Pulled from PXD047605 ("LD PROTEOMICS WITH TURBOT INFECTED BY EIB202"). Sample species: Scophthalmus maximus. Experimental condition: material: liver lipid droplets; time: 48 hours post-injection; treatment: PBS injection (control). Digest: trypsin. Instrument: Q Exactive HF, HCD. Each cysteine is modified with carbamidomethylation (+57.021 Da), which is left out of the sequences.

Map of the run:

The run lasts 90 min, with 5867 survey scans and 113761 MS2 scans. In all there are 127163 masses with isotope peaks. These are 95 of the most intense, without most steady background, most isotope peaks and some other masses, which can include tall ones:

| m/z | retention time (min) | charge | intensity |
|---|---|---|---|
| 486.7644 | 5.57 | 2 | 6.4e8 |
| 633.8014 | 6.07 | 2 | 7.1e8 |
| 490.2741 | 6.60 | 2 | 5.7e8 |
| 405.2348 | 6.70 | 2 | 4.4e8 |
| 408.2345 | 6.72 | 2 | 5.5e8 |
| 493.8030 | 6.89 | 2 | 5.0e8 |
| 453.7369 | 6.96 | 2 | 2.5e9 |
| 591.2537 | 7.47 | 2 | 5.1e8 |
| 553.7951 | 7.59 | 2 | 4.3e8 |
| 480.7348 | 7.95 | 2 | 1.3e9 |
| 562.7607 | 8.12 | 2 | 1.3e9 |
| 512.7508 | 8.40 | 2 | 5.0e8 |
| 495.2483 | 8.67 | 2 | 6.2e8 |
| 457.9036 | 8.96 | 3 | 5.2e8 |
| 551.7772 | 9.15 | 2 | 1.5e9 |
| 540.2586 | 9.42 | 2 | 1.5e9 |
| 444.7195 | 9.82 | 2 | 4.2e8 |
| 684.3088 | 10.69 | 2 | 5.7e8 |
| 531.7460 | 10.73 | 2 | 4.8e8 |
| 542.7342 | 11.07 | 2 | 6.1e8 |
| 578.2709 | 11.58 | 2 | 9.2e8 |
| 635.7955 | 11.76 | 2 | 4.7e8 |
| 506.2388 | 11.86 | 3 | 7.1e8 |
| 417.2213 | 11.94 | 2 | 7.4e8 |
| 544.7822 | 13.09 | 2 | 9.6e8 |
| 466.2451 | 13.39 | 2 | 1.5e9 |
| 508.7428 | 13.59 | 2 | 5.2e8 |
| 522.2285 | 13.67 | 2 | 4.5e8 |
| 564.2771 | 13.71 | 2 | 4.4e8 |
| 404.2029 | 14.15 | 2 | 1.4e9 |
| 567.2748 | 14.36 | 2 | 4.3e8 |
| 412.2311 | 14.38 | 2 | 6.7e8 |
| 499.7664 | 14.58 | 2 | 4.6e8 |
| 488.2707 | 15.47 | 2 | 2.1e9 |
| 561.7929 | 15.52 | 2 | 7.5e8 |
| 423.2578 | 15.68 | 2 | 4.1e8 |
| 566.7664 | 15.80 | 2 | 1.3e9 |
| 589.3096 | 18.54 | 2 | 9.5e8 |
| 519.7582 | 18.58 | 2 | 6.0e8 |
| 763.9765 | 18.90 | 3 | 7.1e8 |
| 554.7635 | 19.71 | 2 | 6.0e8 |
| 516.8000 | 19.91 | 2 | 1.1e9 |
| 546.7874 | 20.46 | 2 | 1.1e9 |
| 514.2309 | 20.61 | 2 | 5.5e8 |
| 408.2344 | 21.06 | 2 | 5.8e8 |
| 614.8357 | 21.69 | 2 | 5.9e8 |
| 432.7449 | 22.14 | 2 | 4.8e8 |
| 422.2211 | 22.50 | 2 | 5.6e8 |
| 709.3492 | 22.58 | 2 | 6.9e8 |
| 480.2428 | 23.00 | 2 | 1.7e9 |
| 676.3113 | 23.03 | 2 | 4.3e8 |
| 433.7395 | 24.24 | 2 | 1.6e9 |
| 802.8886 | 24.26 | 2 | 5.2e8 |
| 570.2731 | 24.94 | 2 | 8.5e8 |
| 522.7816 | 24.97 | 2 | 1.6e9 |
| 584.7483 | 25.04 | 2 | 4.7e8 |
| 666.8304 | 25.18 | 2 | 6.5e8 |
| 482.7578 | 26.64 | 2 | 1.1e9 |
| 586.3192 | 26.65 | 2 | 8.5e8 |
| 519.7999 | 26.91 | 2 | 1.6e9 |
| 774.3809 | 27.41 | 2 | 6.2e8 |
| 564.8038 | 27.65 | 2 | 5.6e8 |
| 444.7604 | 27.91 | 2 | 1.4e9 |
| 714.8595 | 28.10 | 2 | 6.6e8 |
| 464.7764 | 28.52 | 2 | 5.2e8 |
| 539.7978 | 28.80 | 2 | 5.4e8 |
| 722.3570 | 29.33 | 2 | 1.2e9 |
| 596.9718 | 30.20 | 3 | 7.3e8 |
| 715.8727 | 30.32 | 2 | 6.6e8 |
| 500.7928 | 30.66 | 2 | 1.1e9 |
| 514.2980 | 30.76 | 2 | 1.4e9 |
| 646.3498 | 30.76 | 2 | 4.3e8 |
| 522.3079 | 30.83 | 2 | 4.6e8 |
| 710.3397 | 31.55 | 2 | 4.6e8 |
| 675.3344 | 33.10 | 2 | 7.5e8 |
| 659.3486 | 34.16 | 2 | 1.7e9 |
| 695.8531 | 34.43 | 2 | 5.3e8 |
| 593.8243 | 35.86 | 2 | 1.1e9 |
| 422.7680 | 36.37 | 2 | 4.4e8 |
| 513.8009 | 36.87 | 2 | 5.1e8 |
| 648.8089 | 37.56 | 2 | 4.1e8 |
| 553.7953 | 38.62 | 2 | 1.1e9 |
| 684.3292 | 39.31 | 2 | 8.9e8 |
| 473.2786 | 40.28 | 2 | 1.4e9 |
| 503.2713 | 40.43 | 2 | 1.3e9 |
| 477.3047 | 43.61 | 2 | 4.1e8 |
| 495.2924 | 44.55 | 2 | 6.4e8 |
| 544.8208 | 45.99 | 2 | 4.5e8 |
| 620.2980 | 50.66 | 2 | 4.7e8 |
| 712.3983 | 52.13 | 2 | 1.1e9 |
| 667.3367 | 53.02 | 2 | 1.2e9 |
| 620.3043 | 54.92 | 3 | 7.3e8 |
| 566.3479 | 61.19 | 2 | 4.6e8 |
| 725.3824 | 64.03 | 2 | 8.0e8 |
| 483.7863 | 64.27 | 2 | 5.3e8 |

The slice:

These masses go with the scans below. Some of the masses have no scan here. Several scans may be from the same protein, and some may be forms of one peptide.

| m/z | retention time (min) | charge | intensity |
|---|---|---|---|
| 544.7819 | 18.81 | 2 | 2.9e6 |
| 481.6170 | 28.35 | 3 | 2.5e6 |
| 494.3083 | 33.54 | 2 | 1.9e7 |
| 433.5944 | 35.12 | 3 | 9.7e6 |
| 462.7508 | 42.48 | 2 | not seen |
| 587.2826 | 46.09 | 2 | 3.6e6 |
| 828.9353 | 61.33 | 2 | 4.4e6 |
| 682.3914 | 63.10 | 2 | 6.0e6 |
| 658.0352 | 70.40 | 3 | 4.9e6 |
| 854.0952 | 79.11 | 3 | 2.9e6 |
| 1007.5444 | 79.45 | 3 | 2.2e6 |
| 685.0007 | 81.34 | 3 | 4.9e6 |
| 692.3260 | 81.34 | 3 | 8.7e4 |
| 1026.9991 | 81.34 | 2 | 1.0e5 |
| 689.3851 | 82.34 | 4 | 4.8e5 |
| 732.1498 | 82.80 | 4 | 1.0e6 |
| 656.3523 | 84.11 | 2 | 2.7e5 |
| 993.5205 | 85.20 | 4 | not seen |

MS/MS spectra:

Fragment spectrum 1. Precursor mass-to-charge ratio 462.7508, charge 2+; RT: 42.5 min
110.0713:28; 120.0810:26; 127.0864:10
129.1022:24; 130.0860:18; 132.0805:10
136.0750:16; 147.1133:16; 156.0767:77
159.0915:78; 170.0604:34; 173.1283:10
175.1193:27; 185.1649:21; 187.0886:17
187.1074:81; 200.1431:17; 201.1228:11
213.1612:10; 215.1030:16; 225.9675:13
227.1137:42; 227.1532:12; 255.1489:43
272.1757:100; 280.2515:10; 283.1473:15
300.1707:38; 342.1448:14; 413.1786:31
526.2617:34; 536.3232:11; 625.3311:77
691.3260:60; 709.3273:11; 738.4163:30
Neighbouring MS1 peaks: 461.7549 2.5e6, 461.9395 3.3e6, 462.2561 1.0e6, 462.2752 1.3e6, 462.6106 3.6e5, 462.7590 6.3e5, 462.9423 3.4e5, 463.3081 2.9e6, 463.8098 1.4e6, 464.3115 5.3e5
Fragment assignments: 110.0713 (imm H) | 156.0767 (y1) | 159.0915 (imm W) | 185.1649 (int. LV-CO) | 213.1612 (int. LV) | 227.1137 (y2) | 272.1757 (a2) | 300.1707 (b2) | 342.1448 (y3) | 413.1786 (y4) | 526.2617 (y5) | 625.3311 (y6) | 738.4163 (y7)
Interpretation: WLVIADAH
Estimated confidence: confident, 99%
Source protein: UDP-glucuronosyltransferase (LOC118316306, A0A8D3BS39)

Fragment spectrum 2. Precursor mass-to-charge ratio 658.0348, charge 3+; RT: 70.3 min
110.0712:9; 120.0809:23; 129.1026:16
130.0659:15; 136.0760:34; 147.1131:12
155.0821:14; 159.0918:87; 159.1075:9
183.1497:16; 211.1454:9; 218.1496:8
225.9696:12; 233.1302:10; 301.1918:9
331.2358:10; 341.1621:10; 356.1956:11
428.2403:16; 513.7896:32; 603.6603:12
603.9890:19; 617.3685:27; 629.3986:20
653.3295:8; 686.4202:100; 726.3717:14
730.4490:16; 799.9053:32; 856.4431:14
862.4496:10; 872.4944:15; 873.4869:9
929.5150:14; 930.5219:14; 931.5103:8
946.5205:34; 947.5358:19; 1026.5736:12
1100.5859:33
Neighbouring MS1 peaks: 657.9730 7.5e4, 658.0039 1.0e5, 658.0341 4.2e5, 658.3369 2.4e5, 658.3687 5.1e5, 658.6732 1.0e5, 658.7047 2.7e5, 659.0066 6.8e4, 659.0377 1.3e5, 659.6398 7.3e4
Fragment assignments: 120.0809 (imm F) | 129.1026 (y1-H2O) | 147.1131 (y1) | 155.0821 (int. PG) | 159.0918 (imm W) | 218.1496 (y2) | 331.2358 (y3) | 341.1621 (int. PGW) | 428.2403 (y9-NH3(2+)) | 513.7896 (y11(2+)) | 617.3685 (b5) | 629.3986 (y7) | 686.4202 (y8) | 730.4490 (b6) | 872.4944 (y9) | 929.5150 (y10) | 930.5219 (y10 13C) | 946.5205 (b8) | 1026.5736 (y11) | 1100.5859 (b10)
Interpretation: KFDLLLTDPGWGGGAILAK
Estimated confidence: confident, 99%
Source protein: a variant or close relative of UDP-glucuronosyltransferase (LOC118316306, A0A8D3BS39)

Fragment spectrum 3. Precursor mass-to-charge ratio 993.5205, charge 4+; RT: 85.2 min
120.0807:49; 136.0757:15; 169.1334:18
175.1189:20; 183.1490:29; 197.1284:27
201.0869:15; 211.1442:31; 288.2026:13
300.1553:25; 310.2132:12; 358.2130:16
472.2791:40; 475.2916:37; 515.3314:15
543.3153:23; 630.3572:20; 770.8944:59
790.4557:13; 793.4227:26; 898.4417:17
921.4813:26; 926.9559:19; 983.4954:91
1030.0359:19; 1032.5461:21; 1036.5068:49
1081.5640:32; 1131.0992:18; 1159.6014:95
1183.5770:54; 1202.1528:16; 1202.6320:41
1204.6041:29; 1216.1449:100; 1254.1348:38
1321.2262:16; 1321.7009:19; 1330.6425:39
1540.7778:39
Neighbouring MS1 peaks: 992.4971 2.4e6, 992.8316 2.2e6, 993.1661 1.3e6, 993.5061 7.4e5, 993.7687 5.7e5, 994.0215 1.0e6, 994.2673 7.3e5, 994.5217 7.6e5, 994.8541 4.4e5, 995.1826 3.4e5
Fragment assignments: 120.0807 (imm F) | 136.0757 (imm Y) | 169.1334 (int. PV-CO) | 175.1189 (y1) | 183.1490 (int. IP-CO) | 197.1284 (int. PV) | 201.0869 (int. EA) | 211.1442 (int. IP) | 288.2026 (y2) | 310.2132 (int. IPV) | 358.2130 (int. PLF) | 515.3314 (y4) | 630.3572 (y5) | 770.8944 (y12(2+)) | 793.4227 (y6) | 898.4417 (b9) | 921.4813 (y7) | 926.9559 (b18(2+)) | 983.4954 (b19(2+)) | 1036.5068 (y8) | 1081.5640 (b21(2+)) | 1131.0992 (b22(2+)) | 1159.6014 (b23(2+)) | 1183.5770 (y9) | 1216.1449 (b24(2+)) | 1321.7009 (y23-H2O(2+)) | 1330.6425 (y10) | 1540.7778 (y12)
Interpretation: LFVAHGGTN(deam)GVQEAIYHGIPVVGLPLFFDQYDNLLR
Estimated confidence: leaning, 75%
Not ruled out: something else [doubtful, 25%]
Source protein: UDP-glucuronosyltransferase (LOC118316306, A0A8D3BS39), if the peptide is right

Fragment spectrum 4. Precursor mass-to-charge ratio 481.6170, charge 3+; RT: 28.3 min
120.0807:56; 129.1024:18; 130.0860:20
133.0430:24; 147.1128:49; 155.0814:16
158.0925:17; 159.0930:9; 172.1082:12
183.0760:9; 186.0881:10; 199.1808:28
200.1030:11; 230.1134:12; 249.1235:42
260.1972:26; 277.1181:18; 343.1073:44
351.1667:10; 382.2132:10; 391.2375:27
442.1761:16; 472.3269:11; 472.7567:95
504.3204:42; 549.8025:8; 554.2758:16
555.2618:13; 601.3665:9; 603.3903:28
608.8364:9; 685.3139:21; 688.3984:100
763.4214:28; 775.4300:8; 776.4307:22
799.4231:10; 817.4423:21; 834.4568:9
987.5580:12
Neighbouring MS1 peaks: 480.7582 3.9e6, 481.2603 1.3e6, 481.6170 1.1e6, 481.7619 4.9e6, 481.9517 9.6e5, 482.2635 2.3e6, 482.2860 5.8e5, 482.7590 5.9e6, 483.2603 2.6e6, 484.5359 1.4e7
Fragment assignments: 129.1024 (y1-H2O) | 130.0860 (y1-NH3) | 147.1128 (y1) | 199.1808 (a2) | 549.8025 (b9(2+)) | 608.8364 (y10(2+)) | 987.5580 (y8)
Interpretation: LLTQTQYHLVVK
Estimated confidence: leaning, 75%
Not ruled out: something else [doubtful, 25%]
Source protein: UDP-glucuronosyltransferase (LOC118316306, A0A8D3BS39), if the peptide is right

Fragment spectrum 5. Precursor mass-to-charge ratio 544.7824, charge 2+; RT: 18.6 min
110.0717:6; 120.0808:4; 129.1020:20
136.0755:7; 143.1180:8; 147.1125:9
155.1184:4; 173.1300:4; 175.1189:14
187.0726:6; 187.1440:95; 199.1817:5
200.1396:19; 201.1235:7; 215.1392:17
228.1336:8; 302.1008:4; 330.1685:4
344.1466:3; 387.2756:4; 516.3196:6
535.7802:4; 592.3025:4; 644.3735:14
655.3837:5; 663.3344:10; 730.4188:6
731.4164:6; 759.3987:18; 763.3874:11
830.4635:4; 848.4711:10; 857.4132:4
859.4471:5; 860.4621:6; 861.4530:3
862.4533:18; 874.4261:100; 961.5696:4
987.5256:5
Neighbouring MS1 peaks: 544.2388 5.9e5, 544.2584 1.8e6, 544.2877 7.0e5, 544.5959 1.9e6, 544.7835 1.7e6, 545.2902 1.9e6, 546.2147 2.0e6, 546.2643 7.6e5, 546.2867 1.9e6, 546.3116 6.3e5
Fragment assignments: 175.1189 (y1) | 187.1440 (a2) | 215.1392 (b2) | 330.1685 (b3) | 344.1466 (int. LDD) | 387.2756 (y3) | 516.3196 (y4) | 535.7802 (p-H2O(2+)) | 644.3735 (y5) | 759.3987 (y6) | 857.4132 (y7-NH3) | 874.4261 (y7) | 987.5256 (y8)
Interpretation: TLDDQELVR
Estimated confidence: leaning, 80%
Not ruled out: TIDDQELVR [doubtful, 20%]
Source protein: UDP-glucuronosyltransferase (LOC118316306, A0A8D3BS39)

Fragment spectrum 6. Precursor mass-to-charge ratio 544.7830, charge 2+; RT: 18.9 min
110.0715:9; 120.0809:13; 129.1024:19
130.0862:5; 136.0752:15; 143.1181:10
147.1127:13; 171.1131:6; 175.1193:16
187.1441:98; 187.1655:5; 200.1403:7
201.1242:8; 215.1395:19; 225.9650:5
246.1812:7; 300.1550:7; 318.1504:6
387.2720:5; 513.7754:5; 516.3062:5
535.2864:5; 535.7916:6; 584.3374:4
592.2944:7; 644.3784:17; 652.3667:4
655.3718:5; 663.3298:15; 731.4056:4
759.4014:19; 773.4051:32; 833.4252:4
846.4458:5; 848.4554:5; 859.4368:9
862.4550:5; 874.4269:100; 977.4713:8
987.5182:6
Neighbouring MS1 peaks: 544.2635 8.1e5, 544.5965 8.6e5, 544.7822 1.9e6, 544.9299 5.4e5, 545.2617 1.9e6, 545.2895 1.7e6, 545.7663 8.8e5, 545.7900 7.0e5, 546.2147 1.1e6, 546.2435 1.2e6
Fragment assignments: 175.1193 (y1) | 187.1441 (a2) | 215.1395 (b2) | 387.2720 (y3) | 644.3784 (y5) | 759.4014 (y6) | 874.4269 (y7) | 987.5182 (y8)
Interpretation: TLDDQELVR
Estimated confidence: leaning, 80%
Not ruled out: TIDDQELVR [doubtful, 20%]
Source protein: UDP-glucuronosyltransferase (LOC118316306, A0A8D3BS39)

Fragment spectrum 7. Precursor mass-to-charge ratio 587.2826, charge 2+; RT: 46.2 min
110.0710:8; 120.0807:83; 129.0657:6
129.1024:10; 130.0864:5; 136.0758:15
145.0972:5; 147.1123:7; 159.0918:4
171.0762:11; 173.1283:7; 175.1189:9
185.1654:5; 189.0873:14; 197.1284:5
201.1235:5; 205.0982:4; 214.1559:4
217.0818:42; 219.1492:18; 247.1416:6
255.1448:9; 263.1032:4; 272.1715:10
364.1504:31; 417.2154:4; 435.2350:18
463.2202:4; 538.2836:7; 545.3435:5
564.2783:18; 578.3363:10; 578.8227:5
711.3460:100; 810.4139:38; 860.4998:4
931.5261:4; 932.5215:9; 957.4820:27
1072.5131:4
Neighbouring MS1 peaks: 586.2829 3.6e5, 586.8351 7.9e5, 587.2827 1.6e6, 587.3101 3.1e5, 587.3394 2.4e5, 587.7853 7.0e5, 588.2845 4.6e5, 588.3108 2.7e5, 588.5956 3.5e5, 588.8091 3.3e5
Fragment assignments: 120.0807 (imm F) | 136.0758 (imm Y) | 175.1189 (y1) | 189.0873 (a2) | 217.0818 (b2) | 255.1448 (y2-NH3) | 263.1032 (int. DF) | 272.1715 (y2) | 364.1504 (b3) | 435.2350 (y3) | 463.2202 (b4) | 564.2783 (y4) | 711.3460 (y5) | 810.4139 (y6) | 957.4820 (y7) | 1072.5131 (y8)
Interpretation: TDFVFEYPR
Estimated confidence: confident, 99%
Source protein: UDP-glucuronosyltransferase (LOC118316306, A0A8D3BS39)

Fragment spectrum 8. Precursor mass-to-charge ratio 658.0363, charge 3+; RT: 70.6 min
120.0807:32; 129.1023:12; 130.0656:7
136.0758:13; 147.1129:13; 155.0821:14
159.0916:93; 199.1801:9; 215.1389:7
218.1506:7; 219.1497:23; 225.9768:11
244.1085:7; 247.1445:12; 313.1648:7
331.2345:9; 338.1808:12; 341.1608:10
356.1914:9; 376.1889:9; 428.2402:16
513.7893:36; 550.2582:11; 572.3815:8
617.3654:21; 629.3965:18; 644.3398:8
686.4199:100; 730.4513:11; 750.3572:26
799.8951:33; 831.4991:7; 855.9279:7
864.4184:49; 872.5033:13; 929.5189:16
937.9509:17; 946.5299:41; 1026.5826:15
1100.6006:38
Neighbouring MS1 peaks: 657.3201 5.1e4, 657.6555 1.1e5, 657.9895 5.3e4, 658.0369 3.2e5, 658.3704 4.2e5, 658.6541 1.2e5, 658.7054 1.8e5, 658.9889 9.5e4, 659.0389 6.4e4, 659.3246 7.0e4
The same precursor as scan 2 and at about the same time. Shared peaks include scan 2's y2, y3, y7, y8, y9, y10, y11 and y11(2+).
Fragment assignments: 120.0807 (imm F) | 129.1023 (y1-H2O) | 147.1129 (y1) | 155.0821 (int. PG) | 159.0916 (imm W) | 215.1389 (int. LT) | 218.1506 (y2) | 244.1085 (int. GW) | 331.2345 (y3) | 341.1608 (int. PGW) | 376.1889 (int. FDL) | 428.2402 (y9-NH3(2+)) | 513.7893 (y11(2+)) | 572.3815 (y6) | 617.3654 (b5) | 629.3965 (y7) | 686.4199 (y8) | 730.4513 (b6) | 831.4991 (b7) | 872.5033 (y9) | 929.5189 (y10) | 946.5299 (b8) | 1026.5826 (y11) | 1100.6006 (b10)
Interpretation: KFDLLLTDPGWGGGAILAK
Estimated confidence: confident, 99%
Source protein: a variant or close relative of UDP-glucuronosyltransferase (LOC118316306, A0A8D3BS39)

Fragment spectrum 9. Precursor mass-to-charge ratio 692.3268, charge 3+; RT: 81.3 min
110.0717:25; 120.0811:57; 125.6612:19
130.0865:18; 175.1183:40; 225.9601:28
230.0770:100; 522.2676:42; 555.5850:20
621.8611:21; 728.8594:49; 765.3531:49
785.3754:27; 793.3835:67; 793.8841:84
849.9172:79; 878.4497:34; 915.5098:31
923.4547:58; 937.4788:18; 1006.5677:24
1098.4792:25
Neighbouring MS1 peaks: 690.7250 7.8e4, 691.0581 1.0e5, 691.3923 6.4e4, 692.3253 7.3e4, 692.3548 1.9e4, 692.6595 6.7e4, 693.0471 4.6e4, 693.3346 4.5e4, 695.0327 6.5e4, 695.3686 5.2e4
Fragment assignments: 120.0811 (imm F) | 175.1183 (y1) | 230.0770 (b2) | 522.2676 (y4) | 728.8594 (y12(2+)) | 765.3531 (y6) | 793.3835 (y13(2+)) | 793.8841 (y13(2+) 13C) | 849.9172 (y14(2+)) | 878.4497 (y7) | 923.4547 (y15(2+)) | 1098.4792 (b9)
Interpretation: DNFLETVQEVLNEPSYR with a sodium ion in place of a proton (+21.982 Da) (unlocalised)
Estimated confidence: fairly confident, 90%
Source protein: UDP-glucuronosyltransferase (LOC118316306, A0A8D3BS39)

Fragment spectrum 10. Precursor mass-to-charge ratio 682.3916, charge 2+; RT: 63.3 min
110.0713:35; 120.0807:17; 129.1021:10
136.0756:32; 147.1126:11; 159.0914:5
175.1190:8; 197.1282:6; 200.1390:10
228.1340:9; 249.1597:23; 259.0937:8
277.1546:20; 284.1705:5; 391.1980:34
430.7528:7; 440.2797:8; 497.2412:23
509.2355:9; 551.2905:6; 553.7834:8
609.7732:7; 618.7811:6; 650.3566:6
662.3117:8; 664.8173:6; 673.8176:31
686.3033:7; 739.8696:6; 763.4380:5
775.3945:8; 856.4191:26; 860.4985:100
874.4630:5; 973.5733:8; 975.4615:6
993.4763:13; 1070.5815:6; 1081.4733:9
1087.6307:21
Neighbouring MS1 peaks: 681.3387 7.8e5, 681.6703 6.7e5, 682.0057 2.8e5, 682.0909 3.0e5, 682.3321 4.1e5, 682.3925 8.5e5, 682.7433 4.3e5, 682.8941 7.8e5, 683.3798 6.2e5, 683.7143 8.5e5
Fragment assignments: 136.0756 (imm Y) | 175.1190 (y1) | 200.1390 (int. LN-CO) | 228.1340 (int. LN) | 249.1597 (a2) | 277.1546 (b2) | 391.1980 (b3) | 430.7528 (y7(2+)) | 551.2905 (y4) | 650.3566 (y5) | 763.4380 (y6) | 860.4985 (y7) | 973.5733 (y8) | 1070.5815 (y9-NH3) | 1087.6307 (y9)
Interpretation: YLNLPLVYNVR
Estimated confidence: confident, 99%
Source protein: UDP-glucuronosyltransferase (LOC118316306, A0A8D3BS39)

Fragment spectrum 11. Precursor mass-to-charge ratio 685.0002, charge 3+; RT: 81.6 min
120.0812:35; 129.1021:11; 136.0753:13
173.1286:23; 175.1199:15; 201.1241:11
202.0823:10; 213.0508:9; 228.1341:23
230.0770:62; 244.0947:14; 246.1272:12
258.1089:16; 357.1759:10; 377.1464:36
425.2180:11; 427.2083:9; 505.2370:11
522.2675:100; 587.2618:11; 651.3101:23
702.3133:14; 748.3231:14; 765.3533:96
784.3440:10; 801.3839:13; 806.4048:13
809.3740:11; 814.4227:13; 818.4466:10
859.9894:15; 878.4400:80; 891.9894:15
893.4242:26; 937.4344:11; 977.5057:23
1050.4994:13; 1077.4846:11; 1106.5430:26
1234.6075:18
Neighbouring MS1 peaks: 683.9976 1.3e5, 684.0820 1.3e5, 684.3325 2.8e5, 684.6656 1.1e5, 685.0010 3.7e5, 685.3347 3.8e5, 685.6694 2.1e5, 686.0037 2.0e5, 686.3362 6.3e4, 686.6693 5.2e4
Relative to scan 9, this peptide measures about 21.98 Da lighter. Recurring here: that scan's b2, y1, y4, y6 and y7.
Fragment assignments: 120.0812 (imm F) | 136.0753 (imm Y) | 173.1286 (int. TV-CO) | 175.1199 (y1) | 201.1241 (int. TV) | 202.0823 (a2) | 213.0508 (b2-NH3) | 228.1341 (int. VQ) | 230.0770 (b2) | 244.0947 (int. NE) | 258.1089 (int. QE) | 357.1759 (int. VQE) | 377.1464 (b3) | 425.2180 (y3) | 505.2370 (y4-NH3) | 522.2675 (y4) | 651.3101 (y5) | 702.3133 (b6-H2O) | 748.3231 (y6-NH3) | 765.3533 (y6) | 801.3839 (b7-H2O) | 878.4400 (y7) | 977.5057 (y8) | 1106.5430 (y9) | 1234.6075 (y10)
Interpretation: DNFLETVQEVLNEPSYR
Estimated confidence: confident, 99%
Source protein: UDP-glucuronosyltransferase (LOC118316306, A0A8D3BS39)

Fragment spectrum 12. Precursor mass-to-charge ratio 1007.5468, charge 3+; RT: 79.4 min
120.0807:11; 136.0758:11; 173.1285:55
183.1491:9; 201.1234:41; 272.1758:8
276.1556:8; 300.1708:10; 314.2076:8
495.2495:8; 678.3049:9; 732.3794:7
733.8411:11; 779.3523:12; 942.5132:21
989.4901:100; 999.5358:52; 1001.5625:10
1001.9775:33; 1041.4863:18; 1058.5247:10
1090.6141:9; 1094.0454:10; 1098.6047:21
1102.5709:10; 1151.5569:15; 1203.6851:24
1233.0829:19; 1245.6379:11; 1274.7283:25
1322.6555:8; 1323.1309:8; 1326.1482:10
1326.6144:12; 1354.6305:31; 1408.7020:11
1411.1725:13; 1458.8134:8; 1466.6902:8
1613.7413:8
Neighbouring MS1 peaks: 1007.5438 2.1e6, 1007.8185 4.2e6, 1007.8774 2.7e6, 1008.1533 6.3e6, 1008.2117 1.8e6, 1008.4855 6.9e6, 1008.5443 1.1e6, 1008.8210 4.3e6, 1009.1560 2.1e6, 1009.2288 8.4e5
Fragment assignments: 136.0758 (imm Y) | 272.1758 (a2) | 300.1708 (b2) | 495.2495 (y10(2+)) | 678.3049 (y7) | 779.3523 (y8) | 989.4901 (y10) | 1001.5625 (b9-H2O) | 1090.6141 (b10) | 1102.5709 (y11) | 1203.6851 (b11) | 1274.7283 (b12) | 1458.8134 (b14)
Interpretation: WLVIADAHLAIAPSPISYIPITGSGNTDK
Estimated confidence: fairly confident, 90%
Source protein: UDP-glucuronosyltransferase (LOC118316306, A0A8D3BS39)

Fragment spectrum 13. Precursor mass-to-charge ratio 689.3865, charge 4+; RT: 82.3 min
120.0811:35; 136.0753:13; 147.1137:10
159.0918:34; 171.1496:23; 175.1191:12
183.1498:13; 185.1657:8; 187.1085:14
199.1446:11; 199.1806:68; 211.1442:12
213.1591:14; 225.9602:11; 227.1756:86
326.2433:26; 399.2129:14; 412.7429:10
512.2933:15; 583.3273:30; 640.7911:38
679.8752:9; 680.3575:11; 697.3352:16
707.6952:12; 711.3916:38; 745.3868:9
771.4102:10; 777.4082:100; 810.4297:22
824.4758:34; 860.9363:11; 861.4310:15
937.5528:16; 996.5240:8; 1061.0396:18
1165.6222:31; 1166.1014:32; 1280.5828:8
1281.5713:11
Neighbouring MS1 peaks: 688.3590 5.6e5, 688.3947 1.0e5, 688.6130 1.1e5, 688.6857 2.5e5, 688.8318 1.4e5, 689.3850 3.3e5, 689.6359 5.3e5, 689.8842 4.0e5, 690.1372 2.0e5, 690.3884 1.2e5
Fragment assignments: 159.0918 (imm W) | 171.1496 (int. VV-CO) | 175.1191 (y1) | 183.1498 (int. PI-CO) | 185.1657 (int. LV-CO) | 199.1446 (int. VV) | 199.1806 (a2) | 211.1442 (int. PI) | 213.1591 (int. LV) | 227.1756 (b2) | 326.2433 (b3) | 399.2129 (y3) | 412.7429 (y7(2+)) | 512.2933 (y4) | 583.3273 (y5) | 711.3916 (y6) | 777.4082 (y20(3+)) | 810.4297 (y21(3+)) | 824.4758 (y7) | 937.5528 (y8) | 1165.6222 (y20(2+))
Interpretation: ILVVPIEGSHWINMDILLQALHSR
Estimated confidence: fairly confident, 90%
Source protein: UDP-glucuronosyltransferase (LOC118316306, A0A8D3BS39)

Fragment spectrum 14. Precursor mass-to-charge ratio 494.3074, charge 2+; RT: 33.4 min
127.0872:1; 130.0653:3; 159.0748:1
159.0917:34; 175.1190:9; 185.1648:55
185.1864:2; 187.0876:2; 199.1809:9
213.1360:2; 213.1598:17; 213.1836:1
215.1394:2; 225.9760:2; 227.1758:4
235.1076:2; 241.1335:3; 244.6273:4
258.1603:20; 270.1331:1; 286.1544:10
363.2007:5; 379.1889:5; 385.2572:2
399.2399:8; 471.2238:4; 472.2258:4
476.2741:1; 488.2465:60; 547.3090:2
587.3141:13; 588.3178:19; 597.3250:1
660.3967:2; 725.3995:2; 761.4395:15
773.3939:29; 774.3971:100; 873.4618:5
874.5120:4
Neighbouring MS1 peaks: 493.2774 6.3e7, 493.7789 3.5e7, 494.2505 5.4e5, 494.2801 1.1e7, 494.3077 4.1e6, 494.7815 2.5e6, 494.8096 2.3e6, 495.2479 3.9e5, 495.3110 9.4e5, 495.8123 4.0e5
Fragment assignments: 199.1809 (a2) | 227.1758 (b2) | 476.2741 (y4) | 547.3090 (y5) | 660.3967 (y6) | 761.4395 (y7) | 874.5120 (y8)
Interpretation: ILTLATVEK
Estimated confidence: fairly confident, 90%
Source protein: UDP-glucuronosyltransferase (LOC118316306, A0A8D3BS39)
Likely co-fragmented peptide: LVWVPSER/2 at m/z 493.28, with 175.1190 (y1) | 213.1598 (b2) | 399.2399 (b3) | 488.2465 (y4) | 587.3141 (y5) | 773.3939 (y6)

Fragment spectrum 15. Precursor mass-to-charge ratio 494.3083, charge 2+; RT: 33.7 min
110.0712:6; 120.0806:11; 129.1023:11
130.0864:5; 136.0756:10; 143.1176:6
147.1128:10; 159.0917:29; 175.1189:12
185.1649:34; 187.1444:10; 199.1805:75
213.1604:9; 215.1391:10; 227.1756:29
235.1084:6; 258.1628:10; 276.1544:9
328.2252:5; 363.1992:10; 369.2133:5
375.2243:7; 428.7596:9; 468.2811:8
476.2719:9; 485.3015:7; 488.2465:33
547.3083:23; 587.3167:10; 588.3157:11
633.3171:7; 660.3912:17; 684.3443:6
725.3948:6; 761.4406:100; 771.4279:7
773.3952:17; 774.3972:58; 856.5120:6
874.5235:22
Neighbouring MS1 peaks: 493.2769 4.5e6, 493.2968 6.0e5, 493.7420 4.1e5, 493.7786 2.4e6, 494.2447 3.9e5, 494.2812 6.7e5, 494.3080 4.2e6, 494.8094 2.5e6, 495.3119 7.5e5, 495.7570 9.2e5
The same precursor as scan 14 and at about the same time. Recurring here: scan 14's b2, y4, y5, y6, y7 and y8.
Fragment assignments: 129.1023 (y1-H2O) | 130.0864 (y1-NH3) | 147.1128 (y1) | 187.1444 (int. LT-CO) | 199.1805 (a2) | 215.1391 (int. LT) | 227.1756 (b2) | 276.1544 (y2) | 328.2252 (b3) | 375.2243 (y3) | 428.7596 (y8-H2O(2+)) | 476.2719 (y4) | 485.3015 (p-H2O(2+)) | 547.3083 (y5) | 660.3912 (y6) | 761.4406 (y7) | 856.5120 (y8-H2O) | 874.5235 (y8)
Interpretation: ILTLATVEK
Estimated confidence: confident, 99%
Source protein: UDP-glucuronosyltransferase (LOC118316306, A0A8D3BS39)

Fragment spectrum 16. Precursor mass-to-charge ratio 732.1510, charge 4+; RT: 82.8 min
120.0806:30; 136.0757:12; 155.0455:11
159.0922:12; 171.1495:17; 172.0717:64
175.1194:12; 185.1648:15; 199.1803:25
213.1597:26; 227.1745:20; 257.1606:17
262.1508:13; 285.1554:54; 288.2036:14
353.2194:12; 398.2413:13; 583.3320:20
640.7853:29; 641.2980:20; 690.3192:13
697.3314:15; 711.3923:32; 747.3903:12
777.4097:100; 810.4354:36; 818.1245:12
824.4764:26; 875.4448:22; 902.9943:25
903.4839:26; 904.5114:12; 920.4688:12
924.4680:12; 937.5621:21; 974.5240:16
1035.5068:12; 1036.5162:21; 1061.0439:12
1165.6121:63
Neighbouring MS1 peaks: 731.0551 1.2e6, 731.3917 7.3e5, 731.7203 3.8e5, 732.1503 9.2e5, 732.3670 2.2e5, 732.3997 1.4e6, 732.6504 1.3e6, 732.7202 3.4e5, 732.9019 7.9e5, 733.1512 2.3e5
Relative to scan 13, the neutral mass is about 171.06 Da heavier. Shared peaks include scan 13's y1, y5, y6, y7, y8, y20(2+), y20(3+) and y21(3+). Moved by the same mass: scan 13's b2 to 398.2413 (b4 here).
Fragment assignments: 155.0455 (b2-NH3) | 159.0922 (imm W) | 172.0717 (b2) | 175.1194 (y1) | 185.1648 (int. LV-CO) | 199.1803 (int. IL-CO) | 213.1597 (int. LV) | 227.1745 (int. IL) | 257.1606 (a3) | 262.1508 (y2) | 285.1554 (b3) | 398.2413 (b4) | 583.3320 (y5) | 711.3923 (y6) | 777.4097 (y20(3+)) | 810.4354 (y21(3+)) | 824.4764 (y7) | 937.5621 (y8) | 1165.6121 (y20(2+))
Interpretation: GNILVVPIEGSHWINMDILLQALHSR
Estimated confidence: fairly confident, 90%
Source protein: UDP-glucuronosyltransferase (LOC118316306, A0A8D3BS39)

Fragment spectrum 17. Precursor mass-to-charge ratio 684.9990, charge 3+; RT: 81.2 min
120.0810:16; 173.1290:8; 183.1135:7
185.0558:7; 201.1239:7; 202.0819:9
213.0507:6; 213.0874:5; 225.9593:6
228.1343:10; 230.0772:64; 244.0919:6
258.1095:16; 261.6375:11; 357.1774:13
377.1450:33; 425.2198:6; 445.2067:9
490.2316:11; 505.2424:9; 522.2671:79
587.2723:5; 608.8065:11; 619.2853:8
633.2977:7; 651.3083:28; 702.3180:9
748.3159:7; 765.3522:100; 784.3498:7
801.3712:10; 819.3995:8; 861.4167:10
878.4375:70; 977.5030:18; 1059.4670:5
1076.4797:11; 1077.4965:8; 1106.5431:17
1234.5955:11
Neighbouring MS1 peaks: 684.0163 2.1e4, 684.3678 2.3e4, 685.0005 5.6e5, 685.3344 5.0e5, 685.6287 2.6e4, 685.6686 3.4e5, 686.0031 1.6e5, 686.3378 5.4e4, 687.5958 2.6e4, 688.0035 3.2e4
The same precursor as scan 11 and at about the same time. Recurring here: that scan's y3, y4, y5, y6, y7, y8, y9 and y10.
Fragment assignments: 120.0810 (imm F) | 173.1290 (int. TV-CO) | 183.1135 (int. TV-H2O) | 201.1239 (int. TV) | 202.0819 (a2) | 213.0507 (b2-NH3) | 228.1343 (int. VQ) | 230.0772 (b2) | 244.0919 (int. NE) | 258.1095 (int. QE) | 261.6375 (y4(2+)) | 357.1774 (int. VQE) | 377.1450 (b3) | 425.2198 (y3) | 490.2316 (b4) | 505.2424 (y4-NH3) | 522.2671 (y4) | 608.8065 (y10-H2O(2+)) | 633.2977 (y5-H2O) | 651.3083 (y5) | 702.3180 (b6-H2O) | 765.3522 (y6) | 801.3712 (b7-H2O) | 861.4167 (y7-NH3) | 878.4375 (y7) | 977.5030 (y8) | 1059.4670 (b9-NH3) | 1076.4797 (b9) | 1106.5431 (y9) | 1234.5955 (y10)
Interpretation: DNFLETVQEVLNEPSYR
Estimated confidence: confident, 99%
Source protein: UDP-glucuronosyltransferase (LOC118316306, A0A8D3BS39)

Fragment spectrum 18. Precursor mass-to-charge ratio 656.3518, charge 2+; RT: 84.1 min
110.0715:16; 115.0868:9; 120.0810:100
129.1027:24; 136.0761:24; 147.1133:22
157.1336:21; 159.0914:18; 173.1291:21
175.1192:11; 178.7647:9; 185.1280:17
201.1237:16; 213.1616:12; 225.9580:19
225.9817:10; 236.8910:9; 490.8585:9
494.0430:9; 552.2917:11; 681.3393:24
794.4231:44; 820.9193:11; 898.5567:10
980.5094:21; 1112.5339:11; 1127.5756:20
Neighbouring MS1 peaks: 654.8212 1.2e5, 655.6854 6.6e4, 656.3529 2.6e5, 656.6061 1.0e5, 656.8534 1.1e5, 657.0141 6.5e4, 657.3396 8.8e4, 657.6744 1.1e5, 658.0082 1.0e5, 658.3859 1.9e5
Fragment assignments: 120.0810 (imm F) | 157.1336 (a2) | 159.0914 (imm W) | 175.1192 (y1) | 185.1280 (b2) | 552.2917 (y4) | 681.3393 (y5) | 794.4231 (y6) | 980.5094 (y7) | 1127.5756 (y8)
Interpretation: ALFWIEFVMR
Estimated confidence: confident, 99%
Source protein: UDP-glucuronosyltransferase (LOC118316306, A0A8D3BS39)

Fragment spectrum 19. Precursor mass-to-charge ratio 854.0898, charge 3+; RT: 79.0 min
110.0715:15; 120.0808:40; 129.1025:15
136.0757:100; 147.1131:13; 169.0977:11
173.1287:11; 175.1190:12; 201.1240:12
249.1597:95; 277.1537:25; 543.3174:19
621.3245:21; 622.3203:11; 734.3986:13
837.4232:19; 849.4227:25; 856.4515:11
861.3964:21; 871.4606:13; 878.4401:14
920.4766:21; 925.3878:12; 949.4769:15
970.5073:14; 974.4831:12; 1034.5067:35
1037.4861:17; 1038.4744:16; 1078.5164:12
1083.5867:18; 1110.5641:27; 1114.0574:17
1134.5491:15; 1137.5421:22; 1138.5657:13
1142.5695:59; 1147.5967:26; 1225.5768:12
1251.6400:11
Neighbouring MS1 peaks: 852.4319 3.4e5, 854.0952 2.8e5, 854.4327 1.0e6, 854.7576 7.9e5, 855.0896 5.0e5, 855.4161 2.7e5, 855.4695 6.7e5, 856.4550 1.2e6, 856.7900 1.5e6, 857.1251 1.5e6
Fragment assignments: 110.0715 (imm H) | 120.0808 (imm F) | 136.0757 (imm Y) | 175.1190 (y1) | 249.1597 (a2) | 277.1537 (b2) | 621.3245 (y4) | 734.3986 (y5) | 849.4227 (y6) | 920.4766 (y7) | 970.5073 (y8-CH4SO) | 1034.5067 (y8) | 1110.5641 (y19-CH4SO(2+)) | 1114.0574 (y18(2+)) | 1142.5695 (y19(2+)) | 1147.5967 (y9)
Interpretation: YLGPDNEFHQLVLNADIWLM(ox)R
Estimated confidence: fairly confident, 90%
Source protein: UDP-glucuronosyltransferase (LOC118316306, A0A8D3BS39)

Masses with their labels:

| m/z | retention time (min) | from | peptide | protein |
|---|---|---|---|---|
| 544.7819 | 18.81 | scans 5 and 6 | TLDDQELVR (I or L uncertain) | UDP-glucuronosyltransferase (A0A8D3BS39) |
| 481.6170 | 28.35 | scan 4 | LLTQTQYHLVVK (uncertain) | UDP-glucuronosyltransferase (A0A8D3BS39), if the peptide is right |
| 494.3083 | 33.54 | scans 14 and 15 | ILTLATVEK | UDP-glucuronosyltransferase (A0A8D3BS39) |
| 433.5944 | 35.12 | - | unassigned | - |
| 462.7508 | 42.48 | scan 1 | WLVIADAH | UDP-glucuronosyltransferase (A0A8D3BS39) |
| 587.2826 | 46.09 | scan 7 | TDFVFEYPR | UDP-glucuronosyltransferase (A0A8D3BS39) |
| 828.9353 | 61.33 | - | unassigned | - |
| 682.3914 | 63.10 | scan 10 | YLNLPLVYNVR | UDP-glucuronosyltransferase (A0A8D3BS39) |
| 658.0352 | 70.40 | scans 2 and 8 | KFDLLLTDPGWGGGAILAK | a variant or close relative of UDP-glucuronosyltransferase (A0A8D3BS39) |
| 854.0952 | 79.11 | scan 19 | YLGPDNEFHQLVLNADIWLM(ox)R | UDP-glucuronosyltransferase (A0A8D3BS39) |
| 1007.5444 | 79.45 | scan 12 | WLVIADAHLAIAPSPISYIPITGSGNTDK | UDP-glucuronosyltransferase (A0A8D3BS39) |
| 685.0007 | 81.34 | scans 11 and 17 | DNFLETVQEVLNEPSYR | UDP-glucuronosyltransferase (A0A8D3BS39) |
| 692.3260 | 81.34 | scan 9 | DNFLETVQEVLNEPSYR with a sodium ion in place of a proton (+21.982 Da); the site is not settled | UDP-glucuronosyltransferase (A0A8D3BS39) |
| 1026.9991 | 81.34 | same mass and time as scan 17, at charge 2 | DNFLETVQEVLNEPSYR | UDP-glucuronosyltransferase (A0A8D3BS39) |
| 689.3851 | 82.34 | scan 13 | ILVVPIEGSHWINMDILLQALHSR | UDP-glucuronosyltransferase (A0A8D3BS39) |
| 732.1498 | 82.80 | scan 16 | GNILVVPIEGSHWINMDILLQALHSR | UDP-glucuronosyltransferase (A0A8D3BS39) |
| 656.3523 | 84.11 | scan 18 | ALFWIEFVMR | UDP-glucuronosyltransferase (A0A8D3BS39) |
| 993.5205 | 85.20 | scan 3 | LFVAHGGTN(deam)GVQEAIYHGIPVVGLPLFFDQYDNLLR (uncertain) | UDP-glucuronosyltransferase (A0A8D3BS39), if the peptide is right |

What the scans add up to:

- Scans 1, 2, 5, 6, 7, 8, 9, 10, 11, 12, 13, 14, 15, 16, 17, 18 and 19: 12 peptides of UDP-glucuronosyltransferase (LOC118316306, A0A8D3BS39) or of its close relatives. Scans 3 and 4 may belong here too.